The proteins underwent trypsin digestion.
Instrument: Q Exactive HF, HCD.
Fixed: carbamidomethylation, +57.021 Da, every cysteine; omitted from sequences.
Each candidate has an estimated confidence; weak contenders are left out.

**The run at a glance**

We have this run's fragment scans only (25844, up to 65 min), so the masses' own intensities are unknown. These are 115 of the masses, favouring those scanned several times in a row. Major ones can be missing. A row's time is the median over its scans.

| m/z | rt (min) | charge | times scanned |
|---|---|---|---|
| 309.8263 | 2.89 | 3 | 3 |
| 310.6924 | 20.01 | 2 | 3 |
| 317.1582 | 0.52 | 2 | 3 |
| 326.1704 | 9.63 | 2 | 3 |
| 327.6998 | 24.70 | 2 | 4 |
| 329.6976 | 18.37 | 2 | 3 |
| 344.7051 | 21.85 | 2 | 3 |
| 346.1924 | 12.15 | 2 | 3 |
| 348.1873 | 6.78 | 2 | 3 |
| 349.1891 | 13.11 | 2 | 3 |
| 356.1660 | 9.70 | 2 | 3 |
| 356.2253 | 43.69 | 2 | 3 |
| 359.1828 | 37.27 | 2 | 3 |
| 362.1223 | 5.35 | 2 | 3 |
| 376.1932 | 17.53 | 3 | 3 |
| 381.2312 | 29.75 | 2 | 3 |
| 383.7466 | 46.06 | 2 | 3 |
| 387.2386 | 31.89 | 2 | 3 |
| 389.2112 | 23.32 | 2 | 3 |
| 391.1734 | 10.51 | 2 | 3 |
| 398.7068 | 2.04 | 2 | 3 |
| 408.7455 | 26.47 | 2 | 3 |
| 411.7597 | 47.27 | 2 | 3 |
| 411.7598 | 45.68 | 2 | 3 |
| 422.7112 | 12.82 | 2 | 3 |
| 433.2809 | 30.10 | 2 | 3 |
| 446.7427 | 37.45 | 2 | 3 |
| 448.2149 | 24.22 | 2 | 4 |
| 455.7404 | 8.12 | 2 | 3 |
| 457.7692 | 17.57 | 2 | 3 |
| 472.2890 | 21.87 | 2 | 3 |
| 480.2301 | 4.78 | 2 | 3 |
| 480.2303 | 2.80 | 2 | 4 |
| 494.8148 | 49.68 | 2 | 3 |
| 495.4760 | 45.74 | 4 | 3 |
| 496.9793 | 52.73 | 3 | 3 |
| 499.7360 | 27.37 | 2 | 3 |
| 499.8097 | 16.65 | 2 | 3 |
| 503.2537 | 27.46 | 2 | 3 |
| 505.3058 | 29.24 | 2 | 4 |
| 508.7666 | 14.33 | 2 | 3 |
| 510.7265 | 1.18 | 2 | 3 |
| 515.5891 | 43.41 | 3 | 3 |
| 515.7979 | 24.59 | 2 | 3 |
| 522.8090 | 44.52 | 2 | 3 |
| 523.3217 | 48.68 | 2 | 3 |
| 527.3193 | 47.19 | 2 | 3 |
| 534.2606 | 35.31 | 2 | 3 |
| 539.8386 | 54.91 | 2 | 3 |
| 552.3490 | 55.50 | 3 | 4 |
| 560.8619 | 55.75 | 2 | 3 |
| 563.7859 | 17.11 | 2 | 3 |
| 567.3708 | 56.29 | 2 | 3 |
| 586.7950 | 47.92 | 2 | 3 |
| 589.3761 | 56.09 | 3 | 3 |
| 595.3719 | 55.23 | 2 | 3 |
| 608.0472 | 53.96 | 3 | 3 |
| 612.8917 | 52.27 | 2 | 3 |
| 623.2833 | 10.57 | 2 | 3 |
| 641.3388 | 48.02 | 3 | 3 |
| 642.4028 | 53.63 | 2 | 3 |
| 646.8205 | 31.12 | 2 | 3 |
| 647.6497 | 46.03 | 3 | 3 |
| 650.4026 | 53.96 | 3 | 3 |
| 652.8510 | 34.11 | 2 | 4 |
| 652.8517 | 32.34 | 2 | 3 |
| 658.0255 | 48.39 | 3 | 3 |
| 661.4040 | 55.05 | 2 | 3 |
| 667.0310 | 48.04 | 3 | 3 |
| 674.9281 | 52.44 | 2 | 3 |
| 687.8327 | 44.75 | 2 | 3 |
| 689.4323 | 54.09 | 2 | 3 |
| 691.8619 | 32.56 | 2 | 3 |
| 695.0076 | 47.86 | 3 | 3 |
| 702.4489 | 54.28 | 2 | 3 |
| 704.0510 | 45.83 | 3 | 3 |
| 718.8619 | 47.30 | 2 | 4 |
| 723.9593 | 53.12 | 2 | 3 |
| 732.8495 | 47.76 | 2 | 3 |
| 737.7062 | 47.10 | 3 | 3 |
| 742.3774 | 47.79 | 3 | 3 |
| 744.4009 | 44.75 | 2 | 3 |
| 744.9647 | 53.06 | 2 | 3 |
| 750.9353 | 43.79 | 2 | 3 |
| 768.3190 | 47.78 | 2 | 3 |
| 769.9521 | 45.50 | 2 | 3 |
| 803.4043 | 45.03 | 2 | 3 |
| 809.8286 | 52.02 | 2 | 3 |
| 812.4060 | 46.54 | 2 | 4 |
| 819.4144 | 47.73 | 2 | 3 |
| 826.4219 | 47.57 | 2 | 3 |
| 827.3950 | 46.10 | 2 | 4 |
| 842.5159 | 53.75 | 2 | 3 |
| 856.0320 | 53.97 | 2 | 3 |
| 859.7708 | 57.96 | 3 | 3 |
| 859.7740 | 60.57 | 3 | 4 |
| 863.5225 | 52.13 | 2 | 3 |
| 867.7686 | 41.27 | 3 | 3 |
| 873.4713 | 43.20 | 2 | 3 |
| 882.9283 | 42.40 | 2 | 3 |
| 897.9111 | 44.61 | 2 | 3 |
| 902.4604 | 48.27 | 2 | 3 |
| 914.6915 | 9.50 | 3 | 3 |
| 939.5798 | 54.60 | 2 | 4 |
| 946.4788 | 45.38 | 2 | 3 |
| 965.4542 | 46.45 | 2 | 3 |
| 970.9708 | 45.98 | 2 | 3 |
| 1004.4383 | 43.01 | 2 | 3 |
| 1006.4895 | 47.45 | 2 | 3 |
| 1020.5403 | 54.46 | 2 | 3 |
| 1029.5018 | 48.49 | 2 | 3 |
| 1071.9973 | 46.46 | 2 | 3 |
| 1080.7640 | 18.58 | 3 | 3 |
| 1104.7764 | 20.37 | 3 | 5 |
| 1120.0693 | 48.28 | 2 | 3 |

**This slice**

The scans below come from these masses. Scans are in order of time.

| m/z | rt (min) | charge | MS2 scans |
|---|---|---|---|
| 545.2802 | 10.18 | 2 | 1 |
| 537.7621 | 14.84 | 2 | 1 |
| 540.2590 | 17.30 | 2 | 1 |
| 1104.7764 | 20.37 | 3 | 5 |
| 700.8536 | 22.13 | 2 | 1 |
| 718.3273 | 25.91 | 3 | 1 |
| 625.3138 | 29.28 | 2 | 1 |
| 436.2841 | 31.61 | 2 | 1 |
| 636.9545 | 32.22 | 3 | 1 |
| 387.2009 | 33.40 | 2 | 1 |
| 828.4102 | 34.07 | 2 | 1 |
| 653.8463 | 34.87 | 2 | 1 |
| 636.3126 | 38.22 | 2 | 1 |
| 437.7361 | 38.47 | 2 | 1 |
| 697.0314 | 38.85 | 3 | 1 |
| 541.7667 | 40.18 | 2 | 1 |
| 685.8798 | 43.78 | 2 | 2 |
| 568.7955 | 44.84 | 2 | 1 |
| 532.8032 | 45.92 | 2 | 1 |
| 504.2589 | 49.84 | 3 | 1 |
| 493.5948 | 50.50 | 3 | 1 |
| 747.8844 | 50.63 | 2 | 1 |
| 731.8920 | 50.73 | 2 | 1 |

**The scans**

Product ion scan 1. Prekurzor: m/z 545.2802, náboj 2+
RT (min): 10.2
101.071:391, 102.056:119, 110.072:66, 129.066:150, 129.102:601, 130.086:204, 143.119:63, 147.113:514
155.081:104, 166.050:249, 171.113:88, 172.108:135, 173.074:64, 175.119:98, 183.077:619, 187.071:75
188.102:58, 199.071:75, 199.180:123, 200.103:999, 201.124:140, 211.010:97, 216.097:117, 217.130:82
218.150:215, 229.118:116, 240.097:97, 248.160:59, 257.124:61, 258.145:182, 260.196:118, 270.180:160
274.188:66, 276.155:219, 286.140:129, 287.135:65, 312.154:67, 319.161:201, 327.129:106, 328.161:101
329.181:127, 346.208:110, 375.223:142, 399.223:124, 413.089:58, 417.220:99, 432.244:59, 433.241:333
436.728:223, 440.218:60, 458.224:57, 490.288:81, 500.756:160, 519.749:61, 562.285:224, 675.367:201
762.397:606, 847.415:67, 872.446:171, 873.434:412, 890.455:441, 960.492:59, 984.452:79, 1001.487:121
Marked peaks: 147.11 (y1) | 218.15 (y2) | 346.21 (y3) | 433.24 (y4) | 562.29 (y5) | 675.37 (y6) | 762.40 (y7) | 890.46 (y8) | 200.10 (b2) | 328.16 (b3) | 129.10 (y1-H2O) | 130.09 (y1-NH3) | 201.12 (y2-NH3) | 329.18 (y3-NH3) | 872.45 (y8-H2O) | 873.43 (y8-NH3) | 436.73 (y8-H2O++) | 1001.49 (y9-NH3) | 500.76 (y9-H2O++) | 183.08 (b2-NH3) | 172.11 (a2) | 188.10 (internal QS-CO) | 216.10 (internal QS) | 257.12 (internal QQ) | 287.14 (internal SQA) | 458.22 (internal QSLE) | 101.07 (imm. Q) | 102.06 (imm. E)
Putative peptide: AQQSLESQAK [99%]

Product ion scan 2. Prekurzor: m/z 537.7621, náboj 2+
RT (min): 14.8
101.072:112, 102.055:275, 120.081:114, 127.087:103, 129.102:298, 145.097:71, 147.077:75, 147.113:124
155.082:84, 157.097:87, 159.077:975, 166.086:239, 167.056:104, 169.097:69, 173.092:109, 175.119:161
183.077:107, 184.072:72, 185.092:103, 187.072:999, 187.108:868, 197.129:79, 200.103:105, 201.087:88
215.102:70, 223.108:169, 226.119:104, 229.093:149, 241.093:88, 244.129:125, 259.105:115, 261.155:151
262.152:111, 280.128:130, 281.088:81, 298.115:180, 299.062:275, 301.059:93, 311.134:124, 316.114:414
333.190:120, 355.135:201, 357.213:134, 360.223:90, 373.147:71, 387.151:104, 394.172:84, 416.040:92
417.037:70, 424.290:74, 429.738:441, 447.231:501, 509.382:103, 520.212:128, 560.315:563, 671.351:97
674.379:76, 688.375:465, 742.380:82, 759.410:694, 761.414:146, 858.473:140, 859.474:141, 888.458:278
Marked peaks: 175.12 (y1) | 262.15 (y2) | 333.19 (y3) | 447.23 (y4) | 560.32 (y5) | 688.38 (y6) | 759.41 (y7) | 888.46 (y8) | 187.07 (b2) | 316.11 (b3) | 387.15 (b4) | 671.35 (y6-NH3) | 742.38 (y7-NH3) | 159.08 (a2) | 173.09 (internal AE-CO) | 183.08 (internal AE-H2O) | 200.10 (internal AQ) | 201.09 (internal AE) | 101.07 (imm. Q) | 102.06 (imm. E)
Putative peptide: DAEAQINASR [99%]

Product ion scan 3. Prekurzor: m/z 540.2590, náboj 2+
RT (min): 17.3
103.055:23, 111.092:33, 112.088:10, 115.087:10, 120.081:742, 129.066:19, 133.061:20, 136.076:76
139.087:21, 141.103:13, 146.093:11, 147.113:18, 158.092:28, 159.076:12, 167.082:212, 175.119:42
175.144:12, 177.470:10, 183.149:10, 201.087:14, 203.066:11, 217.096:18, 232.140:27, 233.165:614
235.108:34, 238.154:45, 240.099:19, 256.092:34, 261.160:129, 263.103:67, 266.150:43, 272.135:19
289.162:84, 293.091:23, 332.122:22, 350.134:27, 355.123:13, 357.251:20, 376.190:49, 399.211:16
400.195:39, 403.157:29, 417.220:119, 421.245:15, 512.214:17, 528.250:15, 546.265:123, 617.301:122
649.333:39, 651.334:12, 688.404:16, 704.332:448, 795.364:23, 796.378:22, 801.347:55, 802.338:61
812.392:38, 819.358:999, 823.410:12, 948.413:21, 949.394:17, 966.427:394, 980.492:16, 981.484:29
Marked peaks: 175.12 (y1) | 232.14 (y2) | 289.16 (y3) | 417.22 (y4) | 546.27 (y5) | 617.30 (y6) | 704.33 (y7) | 819.36 (y8) | 966.43 (y9) | 261.16 (b2) | 376.19 (b3) | 158.09 (y1-NH3) | 272.14 (y3-NH3) | 399.21 (y4-H2O) | 400.20 (y4-NH3) | 528.25 (y5-H2O) | 801.35 (y8-H2O) | 802.34 (y8-NH3) | 948.41 (y9-H2O) | 949.39 (y9-NH3) | 233.17 (a2) | 159.08 (internal SA) | 201.09 (internal AE) | 203.07 (internal DS) | 235.11 (internal FD-CO) | 263.10 (internal FD) | 332.12 (internal FDS-H2O) | 350.13 (internal FDS) | 112.09 (imm. R-NH3) | 120.08 (imm. F)
Putative peptide: IFDSAEQGGR [99%]

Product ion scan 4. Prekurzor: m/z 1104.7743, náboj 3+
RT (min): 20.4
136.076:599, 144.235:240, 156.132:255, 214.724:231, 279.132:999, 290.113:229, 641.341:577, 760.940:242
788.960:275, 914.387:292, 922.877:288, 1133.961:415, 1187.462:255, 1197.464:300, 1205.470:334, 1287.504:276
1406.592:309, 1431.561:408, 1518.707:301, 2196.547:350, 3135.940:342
Marked peaks: no assignments
Putative peptide: none found

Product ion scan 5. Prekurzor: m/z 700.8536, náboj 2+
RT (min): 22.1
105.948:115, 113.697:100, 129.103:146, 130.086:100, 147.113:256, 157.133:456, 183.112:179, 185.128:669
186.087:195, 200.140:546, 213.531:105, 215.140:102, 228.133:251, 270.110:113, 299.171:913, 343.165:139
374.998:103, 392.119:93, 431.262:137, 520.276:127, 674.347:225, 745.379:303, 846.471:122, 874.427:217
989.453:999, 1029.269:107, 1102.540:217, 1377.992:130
Marked peaks: 147.11 (y1) | 431.26 (y4) | 674.35 (y6) | 745.38 (y7) | 874.43 (y8) | 989.45 (y9) | 1102.54 (y10) | 185.13 (b2) | 299.17 (b3) | 129.10 (y1-H2O) | 130.09 (y1-NH3) | 157.13 (a2) | 186.09 (internal AN) | 200.14 (internal NI-CO) | 228.13 (internal NI)
Putative peptide: LANIDEANENAVK [99%]

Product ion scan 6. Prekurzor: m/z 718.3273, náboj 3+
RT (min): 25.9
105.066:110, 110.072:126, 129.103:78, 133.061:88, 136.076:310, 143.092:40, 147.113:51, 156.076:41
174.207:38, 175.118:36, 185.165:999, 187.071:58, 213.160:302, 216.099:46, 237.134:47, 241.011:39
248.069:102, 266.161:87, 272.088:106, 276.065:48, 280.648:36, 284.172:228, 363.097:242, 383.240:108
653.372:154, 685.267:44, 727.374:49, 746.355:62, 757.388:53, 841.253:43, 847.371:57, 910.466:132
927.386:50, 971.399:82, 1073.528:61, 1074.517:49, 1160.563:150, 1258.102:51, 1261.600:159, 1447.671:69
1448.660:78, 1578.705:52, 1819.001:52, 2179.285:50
Marked peaks: 147.11 (y1) | 284.17 (y2) | 383.24 (y3) | 653.37 (y6) | 910.47 (y8) | 1073.53 (y9) | 1160.56 (y10) | 1261.60 (y11) | 1447.67 (y13) | 1578.71 (y14) | 847.37 (y15++) | 927.39 (y16++) | 213.16 (b2) | 129.10 (y1-H2O) | 266.16 (y2-H2O) | 185.17 (a2) | 187.07 (internal GE) | 237.13 (internal VH) | 248.07 (internal SC) | 276.07 (internal CD) | 363.10 (internal SCD) | 110.07 (imm. H) | 136.08 (imm. Y)
Putative peptide: VISCDMGETSYEQGNVVHK [99%]

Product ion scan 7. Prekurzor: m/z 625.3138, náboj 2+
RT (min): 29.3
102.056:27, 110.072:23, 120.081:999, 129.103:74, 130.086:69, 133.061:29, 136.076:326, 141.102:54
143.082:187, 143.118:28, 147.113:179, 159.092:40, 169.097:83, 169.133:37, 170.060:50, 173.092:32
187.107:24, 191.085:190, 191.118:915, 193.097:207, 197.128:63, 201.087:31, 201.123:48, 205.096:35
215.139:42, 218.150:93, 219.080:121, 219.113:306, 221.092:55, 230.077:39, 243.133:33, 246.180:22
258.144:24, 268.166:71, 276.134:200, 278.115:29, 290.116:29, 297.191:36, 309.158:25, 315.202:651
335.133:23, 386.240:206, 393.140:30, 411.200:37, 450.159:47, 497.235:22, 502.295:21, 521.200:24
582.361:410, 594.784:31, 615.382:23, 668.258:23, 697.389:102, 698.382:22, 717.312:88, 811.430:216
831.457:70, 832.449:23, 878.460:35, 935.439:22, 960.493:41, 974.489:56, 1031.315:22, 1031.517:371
Marked peaks: 147.11 (y1) | 218.15 (y2) | 315.20 (y3) | 386.24 (y4) | 582.36 (y6) | 697.39 (y7) | 811.43 (y8) | 974.49 (y9) | 1031.52 (y10) | 219.11 (b2) | 276.13 (b3) | 129.10 (y1-H2O) | 130.09 (y1-NH3) | 201.12 (y2-NH3) | 297.19 (y3-H2O) | 191.12 (a2) | 141.10 (internal AP-CO) | 169.10 (internal AP) | 169.13 (internal PV-CO) | 193.10 (internal GY-CO) | 197.13 (internal PV) | 205.10 (internal FG) | 221.09 (internal GY) | 230.08 (internal ND) | 268.17 (internal PVA) | 278.12 (internal YN) | 335.13 (internal GYN) | 393.14 (internal YND) | 450.16 (internal GYND) | 120.08 (imm. F) | 136.08 (imm. Y)
Putative peptide: AFGYNDPVAPAK [99%]

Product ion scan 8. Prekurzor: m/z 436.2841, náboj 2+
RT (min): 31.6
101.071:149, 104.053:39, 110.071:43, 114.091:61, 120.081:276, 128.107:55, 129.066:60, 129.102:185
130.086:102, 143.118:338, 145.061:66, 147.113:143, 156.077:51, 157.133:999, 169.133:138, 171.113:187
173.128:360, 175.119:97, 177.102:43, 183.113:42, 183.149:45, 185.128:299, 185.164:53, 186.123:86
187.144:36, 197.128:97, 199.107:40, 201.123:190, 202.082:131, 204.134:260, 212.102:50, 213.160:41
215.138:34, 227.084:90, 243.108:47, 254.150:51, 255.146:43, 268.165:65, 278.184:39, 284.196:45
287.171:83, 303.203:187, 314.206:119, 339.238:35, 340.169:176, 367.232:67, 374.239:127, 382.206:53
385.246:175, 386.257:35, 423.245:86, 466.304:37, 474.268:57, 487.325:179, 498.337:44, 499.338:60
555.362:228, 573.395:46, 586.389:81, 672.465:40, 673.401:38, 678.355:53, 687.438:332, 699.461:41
Marked peaks: 147.11 (y1) | 204.13 (y2) | 303.20 (y3) | 374.24 (y4) | 487.33 (y5) | 586.39 (y6) | 687.44 (y7) | 185.13 (b2) | 385.25 (b4) | 129.10 (y1-H2O) | 130.09 (y1-NH3) | 186.12 (y2-H2O) | 268.17 (b3-H2O) | 367.23 (b4-H2O) | 157.13 (a2) | 143.12 (internal AV-CO) | 171.11 (internal AV) | 173.13 (internal TV-CO) | 183.11 (internal TV-H2O) | 185.16 (internal VL-CO) | 187.14 (internal IT-CO) | 197.13 (internal IT-H2O) | 201.12 (internal TV) | 213.16 (internal VL) | 215.14 (internal IT) | 284.20 (internal VLA) | 314.21 (internal ITV)
Putative peptide: AITVLAVGK [99%]

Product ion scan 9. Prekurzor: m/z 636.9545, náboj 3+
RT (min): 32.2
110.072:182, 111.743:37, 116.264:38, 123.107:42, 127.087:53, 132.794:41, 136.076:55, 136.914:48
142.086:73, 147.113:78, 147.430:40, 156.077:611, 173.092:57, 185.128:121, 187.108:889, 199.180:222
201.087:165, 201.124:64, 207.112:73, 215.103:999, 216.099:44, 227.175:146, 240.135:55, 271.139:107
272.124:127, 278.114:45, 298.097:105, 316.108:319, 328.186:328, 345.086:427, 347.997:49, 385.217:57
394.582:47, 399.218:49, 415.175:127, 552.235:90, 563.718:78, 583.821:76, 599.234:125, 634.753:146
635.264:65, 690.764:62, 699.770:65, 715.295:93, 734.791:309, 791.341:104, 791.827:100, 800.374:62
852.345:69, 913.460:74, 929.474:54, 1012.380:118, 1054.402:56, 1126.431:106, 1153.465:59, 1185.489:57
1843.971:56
Marked peaks: 156.08 (y1) | 316.11 (y2) | 415.18 (y3) | 552.24 (y4) | 715.30 (y5) | 852.35 (y6) | 1012.38 (y7) | 1126.43 (y8) | 563.72 (y8++) | 599.23 (y9++) | 634.75 (y10++) | 734.79 (y12++) | 791.34 (y13++) | 215.10 (b2) | 328.19 (b3) | 298.10 (y2-H2O) | 690.76 (y11-NH3++) | 187.11 (a2) | 173.09 (internal AE-CO) | 185.13 (internal LA) | 199.18 (internal LL-CO) | 201.09 (internal AE) | 227.18 (internal LL) | 272.12 (internal AEA) | 110.07 (imm. H) | 136.08 (imm. Y)
Putative peptide: DVLLAEAANCHYHVCH [99%]

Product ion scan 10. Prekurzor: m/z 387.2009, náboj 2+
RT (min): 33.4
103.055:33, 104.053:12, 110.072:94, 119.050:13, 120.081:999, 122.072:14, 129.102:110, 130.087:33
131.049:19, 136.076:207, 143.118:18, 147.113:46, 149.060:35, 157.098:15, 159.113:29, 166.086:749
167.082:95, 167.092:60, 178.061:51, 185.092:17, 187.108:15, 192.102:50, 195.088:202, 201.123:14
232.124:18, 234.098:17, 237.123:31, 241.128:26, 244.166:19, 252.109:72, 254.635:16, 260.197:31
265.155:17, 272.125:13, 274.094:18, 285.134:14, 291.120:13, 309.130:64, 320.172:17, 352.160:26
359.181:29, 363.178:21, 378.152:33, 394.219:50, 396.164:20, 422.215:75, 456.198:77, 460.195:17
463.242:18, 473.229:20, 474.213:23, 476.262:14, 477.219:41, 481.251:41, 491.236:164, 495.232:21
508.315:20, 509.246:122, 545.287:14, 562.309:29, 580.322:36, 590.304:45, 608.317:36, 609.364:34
Marked peaks: 166.09 (y1) | 265.16 (y2) | 195.09 (b2) | 252.11 (b3) | 309.13 (b4) | 422.22 (b5) | 509.25 (b6) | 608.32 (b7) | 234.10 (b3-H2O) | 291.12 (b4-H2O) | 491.24 (b6-H2O) | 590.30 (b7-H2O) | 167.09 (a2) | 394.22 (a5) | 481.25 (a6) | 580.32 (a7) | 159.11 (internal SV-CO) | 187.11 (internal SV) | 201.12 (internal IS) | 110.07 (imm. H) | 120.08 (imm. F)
Putative peptide: GHGGISVF [99%]

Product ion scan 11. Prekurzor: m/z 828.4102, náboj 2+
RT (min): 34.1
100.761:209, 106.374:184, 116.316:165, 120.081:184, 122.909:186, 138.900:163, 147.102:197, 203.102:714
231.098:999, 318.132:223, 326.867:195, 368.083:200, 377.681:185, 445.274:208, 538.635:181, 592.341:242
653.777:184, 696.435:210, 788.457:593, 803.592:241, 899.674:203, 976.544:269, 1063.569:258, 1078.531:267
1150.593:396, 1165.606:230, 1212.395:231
Marked peaks: 445.27 (y4) | 592.34 (y5) | 788.46 (y7) | 976.54 (y9) | 1063.57 (y10) | 1150.59 (y11) | 231.10 (b2) | 318.13 (b3) | 203.10 (a2) | 120.08 (imm. F)
Putative peptide: TESSTSSSTPVFANLK [99%]

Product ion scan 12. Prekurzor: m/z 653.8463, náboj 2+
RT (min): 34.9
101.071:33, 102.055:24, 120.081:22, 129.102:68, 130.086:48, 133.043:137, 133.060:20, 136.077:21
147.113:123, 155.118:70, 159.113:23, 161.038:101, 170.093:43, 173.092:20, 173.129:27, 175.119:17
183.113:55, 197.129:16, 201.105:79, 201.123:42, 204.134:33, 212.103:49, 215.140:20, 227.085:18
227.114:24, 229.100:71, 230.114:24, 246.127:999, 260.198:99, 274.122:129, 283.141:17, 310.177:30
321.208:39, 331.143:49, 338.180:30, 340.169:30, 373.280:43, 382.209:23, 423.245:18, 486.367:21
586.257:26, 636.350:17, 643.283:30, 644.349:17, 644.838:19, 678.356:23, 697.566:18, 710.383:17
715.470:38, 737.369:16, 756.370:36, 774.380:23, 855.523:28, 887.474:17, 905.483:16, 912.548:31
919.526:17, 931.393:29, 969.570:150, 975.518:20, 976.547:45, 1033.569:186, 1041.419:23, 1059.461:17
Marked peaks: 147.11 (y1) | 260.20 (y2) | 373.28 (y3) | 486.37 (y4) | 715.47 (y7) | 919.53 (y9) | 976.55 (y10) | 1033.57 (y11) | 274.12 (b2) | 331.14 (b3) | 129.10 (y1-H2O) | 130.09 (y1-NH3) | 423.25 (y8-NH3++) | 855.52 (y9-CH4SO) | 912.55 (y10-CH4SO) | 969.57 (y11-CH4SO) | 133.04 (a1) | 246.13 (a2) | 644.84 (precursor-H2O++) | 173.09 (internal TA) | 212.10 (internal GTA-H2O) | 230.11 (internal GTA)
Putative peptide: CIGGGM[Oxidation]GTALILK [99%]

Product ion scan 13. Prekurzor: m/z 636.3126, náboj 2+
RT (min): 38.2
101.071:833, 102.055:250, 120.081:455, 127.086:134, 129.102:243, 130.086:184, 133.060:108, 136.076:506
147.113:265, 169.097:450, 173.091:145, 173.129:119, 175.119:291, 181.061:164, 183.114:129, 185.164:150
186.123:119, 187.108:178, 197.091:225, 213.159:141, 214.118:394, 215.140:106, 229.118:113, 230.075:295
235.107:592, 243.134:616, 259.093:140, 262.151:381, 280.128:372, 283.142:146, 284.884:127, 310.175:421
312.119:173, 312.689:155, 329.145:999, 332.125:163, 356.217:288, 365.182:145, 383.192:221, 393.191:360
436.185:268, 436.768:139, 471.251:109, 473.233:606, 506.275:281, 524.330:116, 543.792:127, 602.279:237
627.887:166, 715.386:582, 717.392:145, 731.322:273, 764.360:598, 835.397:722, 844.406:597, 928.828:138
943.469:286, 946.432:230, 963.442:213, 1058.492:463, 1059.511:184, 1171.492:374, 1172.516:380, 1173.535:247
Marked peaks: 147.11 (y1) | 310.18 (y2) | 473.23 (y3) | 602.28 (y4) | 731.32 (y5) | 844.41 (y6) | 943.47 (y7) | 1058.49 (y8) | 214.12 (b2) | 329.15 (b3) | 129.10 (y1-H2O) | 130.09 (y1-NH3) | 197.09 (b2-NH3) | 312.12 (b3-NH3) | 186.12 (a2) | 102.06 (imm. E) | 136.08 (imm. Y)
Putative peptide: VNDVLEEYYK [99%]

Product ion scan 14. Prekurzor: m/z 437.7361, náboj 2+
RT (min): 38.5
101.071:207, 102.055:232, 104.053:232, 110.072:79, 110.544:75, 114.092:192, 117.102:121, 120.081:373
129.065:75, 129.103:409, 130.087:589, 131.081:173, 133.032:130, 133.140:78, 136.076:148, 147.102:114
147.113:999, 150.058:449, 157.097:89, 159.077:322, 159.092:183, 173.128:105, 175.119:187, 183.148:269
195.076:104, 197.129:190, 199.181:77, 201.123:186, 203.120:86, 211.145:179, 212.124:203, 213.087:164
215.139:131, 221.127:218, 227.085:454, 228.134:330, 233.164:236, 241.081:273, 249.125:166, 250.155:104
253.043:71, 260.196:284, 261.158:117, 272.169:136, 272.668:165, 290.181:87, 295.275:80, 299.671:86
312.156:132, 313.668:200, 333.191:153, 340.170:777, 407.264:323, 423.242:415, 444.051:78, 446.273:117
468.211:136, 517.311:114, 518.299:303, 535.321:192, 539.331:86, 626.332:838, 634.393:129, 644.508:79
Marked peaks: 147.11 (y1) | 260.20 (y2) | 407.26 (y3) | 535.32 (y4) | 634.39 (y5) | 241.08 (b2) | 468.21 (b4) | 129.10 (y1-H2O) | 130.09 (y1-NH3) | 517.31 (y4-H2O) | 518.30 (y4-NH3) | 213.09 (a2) | 312.16 (a3) | 101.07 (imm. Q) | 102.06 (imm. E) | 120.08 (imm. F)
Putative peptide: [Gln->pyro-Glu]-QEVQFIK [99%]

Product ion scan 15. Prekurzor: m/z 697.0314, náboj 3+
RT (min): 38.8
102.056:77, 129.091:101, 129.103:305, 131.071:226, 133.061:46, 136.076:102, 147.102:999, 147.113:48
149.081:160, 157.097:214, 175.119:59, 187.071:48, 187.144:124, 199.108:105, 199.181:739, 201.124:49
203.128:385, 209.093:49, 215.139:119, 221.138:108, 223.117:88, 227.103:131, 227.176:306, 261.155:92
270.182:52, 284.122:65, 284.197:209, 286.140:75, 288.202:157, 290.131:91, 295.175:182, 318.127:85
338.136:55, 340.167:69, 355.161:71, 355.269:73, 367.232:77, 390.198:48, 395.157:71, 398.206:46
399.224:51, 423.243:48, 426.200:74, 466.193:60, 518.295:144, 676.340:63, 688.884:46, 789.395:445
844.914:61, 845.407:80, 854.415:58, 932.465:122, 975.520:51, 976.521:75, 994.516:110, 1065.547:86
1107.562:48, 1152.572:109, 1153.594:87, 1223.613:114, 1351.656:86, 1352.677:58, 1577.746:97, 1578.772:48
Marked peaks: 147.11 (y1) | 261.16 (y2) | 390.20 (y3) | 518.30 (y4) | 994.52 (y8) | 1065.55 (y9) | 1152.57 (y10) | 1223.61 (y11) | 676.34 (y13++) | 789.40 (y15++) | 227.18 (b2) | 284.20 (b3) | 129.10 (y1-H2O) | 976.52 (y8-H2O) | 844.91 (y16-H2O++) | 845.41 (y16-NH3++) | 199.18 (a2) | 270.18 (internal IGV) | 284.12 (internal PEG) | 286.14 (internal GVE) | 355.16 (internal PEGA) | 399.22 (internal IGVE) | 426.20 (internal PEGAA) | 102.06 (imm. E) | 136.08 (imm. Y)
Putative peptide: IIGVEPEGAASAYEAIKENK [99%]

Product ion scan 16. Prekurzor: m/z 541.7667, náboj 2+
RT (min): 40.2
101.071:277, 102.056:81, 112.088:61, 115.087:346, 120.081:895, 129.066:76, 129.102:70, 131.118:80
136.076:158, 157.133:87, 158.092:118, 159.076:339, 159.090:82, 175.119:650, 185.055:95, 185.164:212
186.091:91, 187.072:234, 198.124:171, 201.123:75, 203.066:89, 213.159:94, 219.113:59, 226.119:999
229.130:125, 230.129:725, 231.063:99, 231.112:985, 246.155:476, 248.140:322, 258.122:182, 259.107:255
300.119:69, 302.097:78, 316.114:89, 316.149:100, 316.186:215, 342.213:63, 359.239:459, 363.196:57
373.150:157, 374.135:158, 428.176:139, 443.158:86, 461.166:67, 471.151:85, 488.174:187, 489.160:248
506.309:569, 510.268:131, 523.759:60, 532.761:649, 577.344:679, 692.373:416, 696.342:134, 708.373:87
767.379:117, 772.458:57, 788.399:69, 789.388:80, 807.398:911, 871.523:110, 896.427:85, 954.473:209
Marked peaks: 175.12 (y1) | 246.16 (y2) | 359.24 (y3) | 506.31 (y4) | 577.34 (y5) | 692.37 (y6) | 807.40 (y7) | 954.47 (y8) | 158.09 (y1-NH3) | 229.13 (y2-NH3) | 342.21 (y3-NH3) | 789.39 (y7-H2O) | 258.12 (b2-H2O) | 259.11 (b2-NH3) | 373.15 (b3-H2O) | 374.14 (b3-NH3) | 488.17 (b4-H2O) | 489.16 (b4-NH3) | 101.07 (a1) | 248.14 (a2) | 532.76 (precursor-H2O++) | 159.08 (internal DA-CO) | 187.07 (internal DA) | 203.07 (internal DD-CO) | 219.11 (internal AF) | 231.06 (internal DD) | 302.10 (internal DDA) | 112.09 (imm. R-NH3) | 120.08 (imm. F)
Putative peptide: QFDDAFLAR [99%]

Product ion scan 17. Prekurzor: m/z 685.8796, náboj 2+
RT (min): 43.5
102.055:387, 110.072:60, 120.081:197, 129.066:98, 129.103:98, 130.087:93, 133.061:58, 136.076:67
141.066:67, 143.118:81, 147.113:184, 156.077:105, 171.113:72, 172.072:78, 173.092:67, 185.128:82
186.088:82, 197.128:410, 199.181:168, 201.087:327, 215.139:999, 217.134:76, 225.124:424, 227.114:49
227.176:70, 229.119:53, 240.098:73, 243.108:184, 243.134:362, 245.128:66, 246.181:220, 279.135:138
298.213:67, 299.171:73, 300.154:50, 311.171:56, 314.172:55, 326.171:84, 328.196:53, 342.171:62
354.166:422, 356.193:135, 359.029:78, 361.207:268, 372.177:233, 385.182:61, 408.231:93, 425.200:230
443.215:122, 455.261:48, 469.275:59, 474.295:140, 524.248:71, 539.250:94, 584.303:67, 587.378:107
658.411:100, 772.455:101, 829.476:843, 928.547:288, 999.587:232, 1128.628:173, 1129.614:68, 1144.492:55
Marked peaks: 147.11 (y1) | 246.18 (y2) | 361.21 (y3) | 474.30 (y4) | 587.38 (y5) | 658.41 (y6) | 772.46 (y7) | 829.48 (y8) | 928.55 (y9) | 999.59 (y10) | 1128.63 (y11) | 243.13 (b2) | 372.18 (b3) | 443.22 (b4) | 129.10 (y1-H2O) | 130.09 (y1-NH3) | 225.12 (b2-H2O) | 354.17 (b3-H2O) | 425.20 (b4-H2O) | 102.06 (a1) | 215.14 (a2) | 143.12 (internal AV-CO) | 171.11 (internal AV) | 172.07 (internal GN) | 173.09 (internal EA-CO) | 185.13 (internal AL) | 186.09 (internal NA) | 199.18 (internal LI-CO) | 201.09 (internal EA) | 227.18 (internal LI) | 229.12 (internal ID) | 243.11 (internal GNA) | 298.21 (internal ALI) | 299.17 (internal NAL) | 300.15 (internal EAV) | 314.17 (internal LEA) | 356.19 (internal GNAL)
Putative peptide: ELEAVGNALIDVK [99%]

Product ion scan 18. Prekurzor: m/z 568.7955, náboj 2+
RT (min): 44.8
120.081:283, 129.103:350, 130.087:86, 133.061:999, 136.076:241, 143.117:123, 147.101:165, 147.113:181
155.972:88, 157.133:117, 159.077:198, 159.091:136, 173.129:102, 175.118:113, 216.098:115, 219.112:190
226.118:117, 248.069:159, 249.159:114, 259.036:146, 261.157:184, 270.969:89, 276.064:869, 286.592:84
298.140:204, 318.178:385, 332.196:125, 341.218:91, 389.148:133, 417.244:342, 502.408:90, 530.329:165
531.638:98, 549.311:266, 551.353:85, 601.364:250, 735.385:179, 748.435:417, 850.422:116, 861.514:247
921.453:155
Marked peaks: 147.11 (y1) | 261.16 (y2) | 318.18 (y3) | 417.24 (y4) | 530.33 (y5) | 601.36 (y6) | 748.44 (y7) | 861.51 (y8) | 276.06 (b2) | 389.15 (b3) | 129.10 (y1-H2O) | 130.09 (y1-NH3) | 248.07 (a2) | 219.11 (internal FA) | 332.20 (internal LFA) | 341.22 (internal AIVG) | 120.08 (imm. F)
Putative peptide: DCLFAIVGNK [90%]

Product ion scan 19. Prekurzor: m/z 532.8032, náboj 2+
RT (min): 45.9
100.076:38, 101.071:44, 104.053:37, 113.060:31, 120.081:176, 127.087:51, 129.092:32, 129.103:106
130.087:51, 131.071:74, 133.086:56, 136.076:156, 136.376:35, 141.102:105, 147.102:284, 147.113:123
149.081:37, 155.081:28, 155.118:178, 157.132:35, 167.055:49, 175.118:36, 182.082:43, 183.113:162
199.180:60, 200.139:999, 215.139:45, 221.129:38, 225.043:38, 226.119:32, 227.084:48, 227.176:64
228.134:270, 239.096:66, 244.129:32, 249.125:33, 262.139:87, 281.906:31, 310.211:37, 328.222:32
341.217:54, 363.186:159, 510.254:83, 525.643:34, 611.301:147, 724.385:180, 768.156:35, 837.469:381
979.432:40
Marked peaks: 147.11 (y1) | 262.14 (y2) | 363.19 (y3) | 510.25 (y4) | 611.30 (y5) | 724.39 (y6) | 837.47 (y7) | 228.13 (b2) | 341.22 (b3) | 129.10 (y1-H2O) | 130.09 (y1-NH3) | 244.13 (y2-H2O) | 200.14 (a2) | 199.18 (internal IL-CO) | 215.14 (internal LT) | 227.18 (internal IL) | 310.21 (internal LLT-H2O) | 328.22 (internal LLT) | 120.08 (imm. F)
Putative peptide: NILLTFTDK [99%]

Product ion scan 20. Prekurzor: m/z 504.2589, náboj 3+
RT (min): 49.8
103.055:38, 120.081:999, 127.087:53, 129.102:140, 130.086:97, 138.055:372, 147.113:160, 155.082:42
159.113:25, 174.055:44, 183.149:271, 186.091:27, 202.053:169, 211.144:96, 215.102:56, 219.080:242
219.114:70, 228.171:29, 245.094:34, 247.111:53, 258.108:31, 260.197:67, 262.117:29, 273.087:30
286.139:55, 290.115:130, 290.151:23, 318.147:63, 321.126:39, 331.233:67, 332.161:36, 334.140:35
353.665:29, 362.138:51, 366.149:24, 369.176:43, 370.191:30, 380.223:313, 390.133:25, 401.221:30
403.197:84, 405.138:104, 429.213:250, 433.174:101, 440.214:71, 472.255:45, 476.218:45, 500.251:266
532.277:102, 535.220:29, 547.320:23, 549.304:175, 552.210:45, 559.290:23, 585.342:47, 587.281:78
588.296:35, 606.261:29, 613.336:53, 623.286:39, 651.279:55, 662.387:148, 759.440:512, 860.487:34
Marked peaks: 147.11 (y1) | 260.20 (y2) | 331.23 (y3) | 549.30 (y4) | 662.39 (y5) | 759.44 (y6) | 380.22 (y6++) | 860.49 (y7) | 219.08 (b2) | 318.15 (b3) | 433.17 (b4) | 651.28 (b6) | 129.10 (y1-H2O) | 130.09 (y1-NH3) | 532.28 (y4-NH3) | 155.08 (b2-CH4SO) | 369.18 (b4-CH4SO) | 440.21 (b5-CH4SO) | 587.28 (b6-CH4SO) | 290.15 (a3) | 623.29 (a6) | 183.15 (internal PI-CO) | 211.14 (internal PI) | 215.10 (internal VD) | 219.11 (internal AF) | 247.11 (internal M[Oxidation]V) | 262.12 (internal W[Dioxidation]A-CO) | 286.14 (internal VDA) | 290.12 (internal W[Dioxidation]A) | 332.16 (internal IW[Dioxidation]) | 334.14 (internal DAF) | 362.14 (internal M[Oxidation]VD) | 403.20 (internal IW[Dioxidation]A) | 429.21 (internal PIW[Dioxidation]) | 500.25 (internal PIW[Dioxidation]A) | 613.34 (internal PIW[Dioxidation]AL) | 120.08 (imm. F)
Putative peptide: AM[Oxidation]VDAFTPIW[Dioxidation]ALK [90%]

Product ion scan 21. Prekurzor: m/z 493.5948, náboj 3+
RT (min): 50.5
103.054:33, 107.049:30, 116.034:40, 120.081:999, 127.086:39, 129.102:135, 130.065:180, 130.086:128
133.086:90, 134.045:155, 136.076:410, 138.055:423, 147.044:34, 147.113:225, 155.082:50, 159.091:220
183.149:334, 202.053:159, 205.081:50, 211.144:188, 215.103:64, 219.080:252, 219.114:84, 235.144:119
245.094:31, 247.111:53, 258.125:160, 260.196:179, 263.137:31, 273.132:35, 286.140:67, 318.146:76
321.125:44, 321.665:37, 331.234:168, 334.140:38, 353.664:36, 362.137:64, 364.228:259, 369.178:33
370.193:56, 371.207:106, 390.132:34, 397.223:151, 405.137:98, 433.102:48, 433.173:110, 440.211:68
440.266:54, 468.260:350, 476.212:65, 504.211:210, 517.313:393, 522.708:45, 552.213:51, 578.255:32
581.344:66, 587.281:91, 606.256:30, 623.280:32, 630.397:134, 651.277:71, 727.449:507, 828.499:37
Compared with scan 20, the neutral mass is about 31.99 Da lighter. Recurring here: scan 20's b2, b3, b4, b6, y1, y2 and y3. Moved by the same mass, divided by the ion's charge: scan 20's y4 to 517.31, y5 to 630.40, y6 to 727.45, y6++ to 364.23, y7 to 828.50.
Marked peaks: 147.11 (y1) | 260.20 (y2) | 331.23 (y3) | 517.31 (y4) | 630.40 (y5) | 727.45 (y6) | 364.23 (y6++) | 828.50 (y7) | 219.08 (b2) | 318.15 (b3) | 433.17 (b4) | 504.21 (b5) | 651.28 (b6) | 129.10 (y1-H2O) | 130.09 (y1-NH3) | 155.08 (b2-CH4SO) | 369.18 (b4-CH4SO) | 440.21 (b5-CH4SO) | 587.28 (b6-CH4SO) | 183.15 (internal PI-CO) | 211.14 (internal PI) | 215.10 (internal VD) | 219.11 (internal AF) | 247.11 (internal M[Oxidation]V) | 258.13 (internal WA) | 286.14 (internal VDA) | 334.14 (internal DAF) | 362.14 (internal M[Oxidation]VD) | 371.21 (internal IWA) | 397.22 (internal PIW) | 468.26 (internal PIWA) | 581.34 (internal PIWAL) | 120.08 (imm. F) | 159.09 (imm. W)
Putative peptide: AM[Oxidation]VDAFTPIWALK [99%]

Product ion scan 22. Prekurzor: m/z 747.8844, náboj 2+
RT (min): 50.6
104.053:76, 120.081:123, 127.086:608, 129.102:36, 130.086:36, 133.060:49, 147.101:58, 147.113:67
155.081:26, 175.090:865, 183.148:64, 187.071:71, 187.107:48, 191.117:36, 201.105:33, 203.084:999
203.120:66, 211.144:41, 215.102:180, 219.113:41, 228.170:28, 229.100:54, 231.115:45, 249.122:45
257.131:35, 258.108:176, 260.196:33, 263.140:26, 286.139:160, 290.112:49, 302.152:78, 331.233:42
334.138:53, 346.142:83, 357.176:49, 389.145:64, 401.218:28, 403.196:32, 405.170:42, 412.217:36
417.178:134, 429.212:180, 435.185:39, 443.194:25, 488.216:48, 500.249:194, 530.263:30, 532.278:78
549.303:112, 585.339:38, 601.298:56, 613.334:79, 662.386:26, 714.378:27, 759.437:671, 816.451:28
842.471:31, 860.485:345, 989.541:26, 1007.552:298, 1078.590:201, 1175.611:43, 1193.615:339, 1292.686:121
Relative to scan 20, this peptide measures about 16.00 Da lighter. Recurring here: that scan's y1, y2, y3, y4, y5, y6 and y7. Moved by the same mass: that scan's b2 to 203.08, b3 to 302.15, b4 to 417.18.
Marked peaks: 147.11 (y1) | 260.20 (y2) | 331.23 (y3) | 549.30 (y4) | 662.39 (y5) | 759.44 (y6) | 860.49 (y7) | 1007.55 (y8) | 1078.59 (y9) | 1193.62 (y10) | 1292.69 (y11) | 203.08 (b2) | 302.15 (b3) | 417.18 (b4) | 488.22 (b5) | 129.10 (y1-H2O) | 130.09 (y1-NH3) | 532.28 (y4-NH3) | 842.47 (y7-H2O) | 989.54 (y8-H2O) | 1175.61 (y10-H2O) | 175.09 (a2) | 183.15 (internal PI-CO) | 187.07 (internal DA) | 187.11 (internal VD-CO) | 191.12 (internal AF-CO) | 203.12 (internal MV-CO) | 211.14 (internal PI) | 215.10 (internal VD) | 219.11 (internal AF) | 231.12 (internal MV) | 249.12 (internal FT) | 286.14 (internal VDA) | 290.11 (internal W[Dioxidation]A) | 334.14 (internal DAF) | 346.14 (internal MVD) | 403.20 (internal IW[Dioxidation]A) | 429.21 (internal PIW[Dioxidation]) | 435.19 (internal DAFT) | 500.25 (internal PIW[Dioxidation]A) | 613.33 (internal PIW[Dioxidation]AL) | 104.05 (imm. M) | 120.08 (imm. F)
Putative peptide: AMVDAFTPIW[Dioxidation]ALK [90%]

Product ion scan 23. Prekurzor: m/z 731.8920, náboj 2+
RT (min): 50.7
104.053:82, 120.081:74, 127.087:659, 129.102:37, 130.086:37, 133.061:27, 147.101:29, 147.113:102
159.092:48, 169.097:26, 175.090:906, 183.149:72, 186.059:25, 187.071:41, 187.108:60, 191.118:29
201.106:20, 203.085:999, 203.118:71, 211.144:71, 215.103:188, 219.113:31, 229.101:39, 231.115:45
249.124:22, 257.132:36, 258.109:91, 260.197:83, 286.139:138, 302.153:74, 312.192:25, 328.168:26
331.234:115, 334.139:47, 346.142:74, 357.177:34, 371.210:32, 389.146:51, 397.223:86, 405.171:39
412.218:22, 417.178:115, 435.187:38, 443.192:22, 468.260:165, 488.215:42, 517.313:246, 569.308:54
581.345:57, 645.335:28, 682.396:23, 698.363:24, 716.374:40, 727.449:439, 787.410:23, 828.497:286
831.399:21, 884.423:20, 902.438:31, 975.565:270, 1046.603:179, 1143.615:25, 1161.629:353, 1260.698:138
Relative to scan 21, this peptide measures about 15.99 Da lighter. Shared peaks include scan 21's y1, y2, y3, y4, y6 and y7. Shifted by that mass: scan 21's b2 to 203.09, b3 to 302.15, b4 to 417.18, b5 to 488.22.
Marked peaks: 147.11 (y1) | 260.20 (y2) | 331.23 (y3) | 517.31 (y4) | 727.45 (y6) | 828.50 (y7) | 975.57 (y8) | 1046.60 (y9) | 1161.63 (y10) | 1260.70 (y11) | 203.09 (b2) | 302.15 (b3) | 417.18 (b4) | 488.22 (b5) | 129.10 (y1-H2O) | 130.09 (y1-NH3) | 1143.62 (y10-H2O) | 175.09 (a2) | 183.15 (internal PI-CO) | 187.07 (internal DA) | 187.11 (internal VD-CO) | 191.12 (internal AF-CO) | 211.14 (internal PI) | 215.10 (internal VD) | 219.11 (internal AF) | 231.12 (internal MV) | 249.12 (internal FT) | 286.14 (internal VDA) | 312.19 (internal TPI) | 334.14 (internal DAF) | 346.14 (internal MVD) | 371.21 (internal IWA) | 397.22 (internal PIW) | 435.19 (internal DAFT) | 468.26 (internal PIWA) | 581.35 (internal PIWAL) | 104.05 (imm. M) | 120.08 (imm. F) | 159.09 (imm. W)
Putative peptide: AMVDAFTPIWALK [99%]

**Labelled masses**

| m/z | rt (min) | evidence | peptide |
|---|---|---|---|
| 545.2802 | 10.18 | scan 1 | AQQSLESQAK |
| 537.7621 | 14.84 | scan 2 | DAEAQINASR |
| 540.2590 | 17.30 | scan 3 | IFDSAEQGGR |
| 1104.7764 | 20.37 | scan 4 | unlabelled |
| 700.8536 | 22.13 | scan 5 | LANIDEANENAVK |
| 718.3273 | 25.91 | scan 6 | VISCDMGETSYEQGNVVHK |
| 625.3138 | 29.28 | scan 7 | AFGYNDPVAPAK |
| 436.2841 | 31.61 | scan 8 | AITVLAVGK |
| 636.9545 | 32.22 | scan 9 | DVLLAEAANCHYHVCH |
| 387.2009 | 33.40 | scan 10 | GHGGISVF |
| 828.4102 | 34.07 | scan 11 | TESSTSSSTPVFANLK |
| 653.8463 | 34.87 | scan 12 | CIGGGM[Oxidation]GTALILK |
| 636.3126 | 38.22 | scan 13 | VNDVLEEYYK |
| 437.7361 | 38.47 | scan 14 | [Gln->pyro-Glu]-QEVQFIK |
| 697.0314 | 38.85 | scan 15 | IIGVEPEGAASAYEAIKENK |
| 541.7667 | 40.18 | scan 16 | QFDDAFLAR |
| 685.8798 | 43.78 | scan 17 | ELEAVGNALIDVK |
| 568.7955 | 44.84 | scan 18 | DCLFAIVGNK |
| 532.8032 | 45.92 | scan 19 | NILLTFTDK |
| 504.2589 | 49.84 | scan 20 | AM[Oxidation]VDAFTPIW[Dioxidation]ALK |
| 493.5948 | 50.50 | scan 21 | AM[Oxidation]VDAFTPIWALK |
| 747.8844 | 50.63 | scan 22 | AMVDAFTPIW[Dioxidation]ALK |
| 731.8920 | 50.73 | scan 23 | AMVDAFTPIWALK |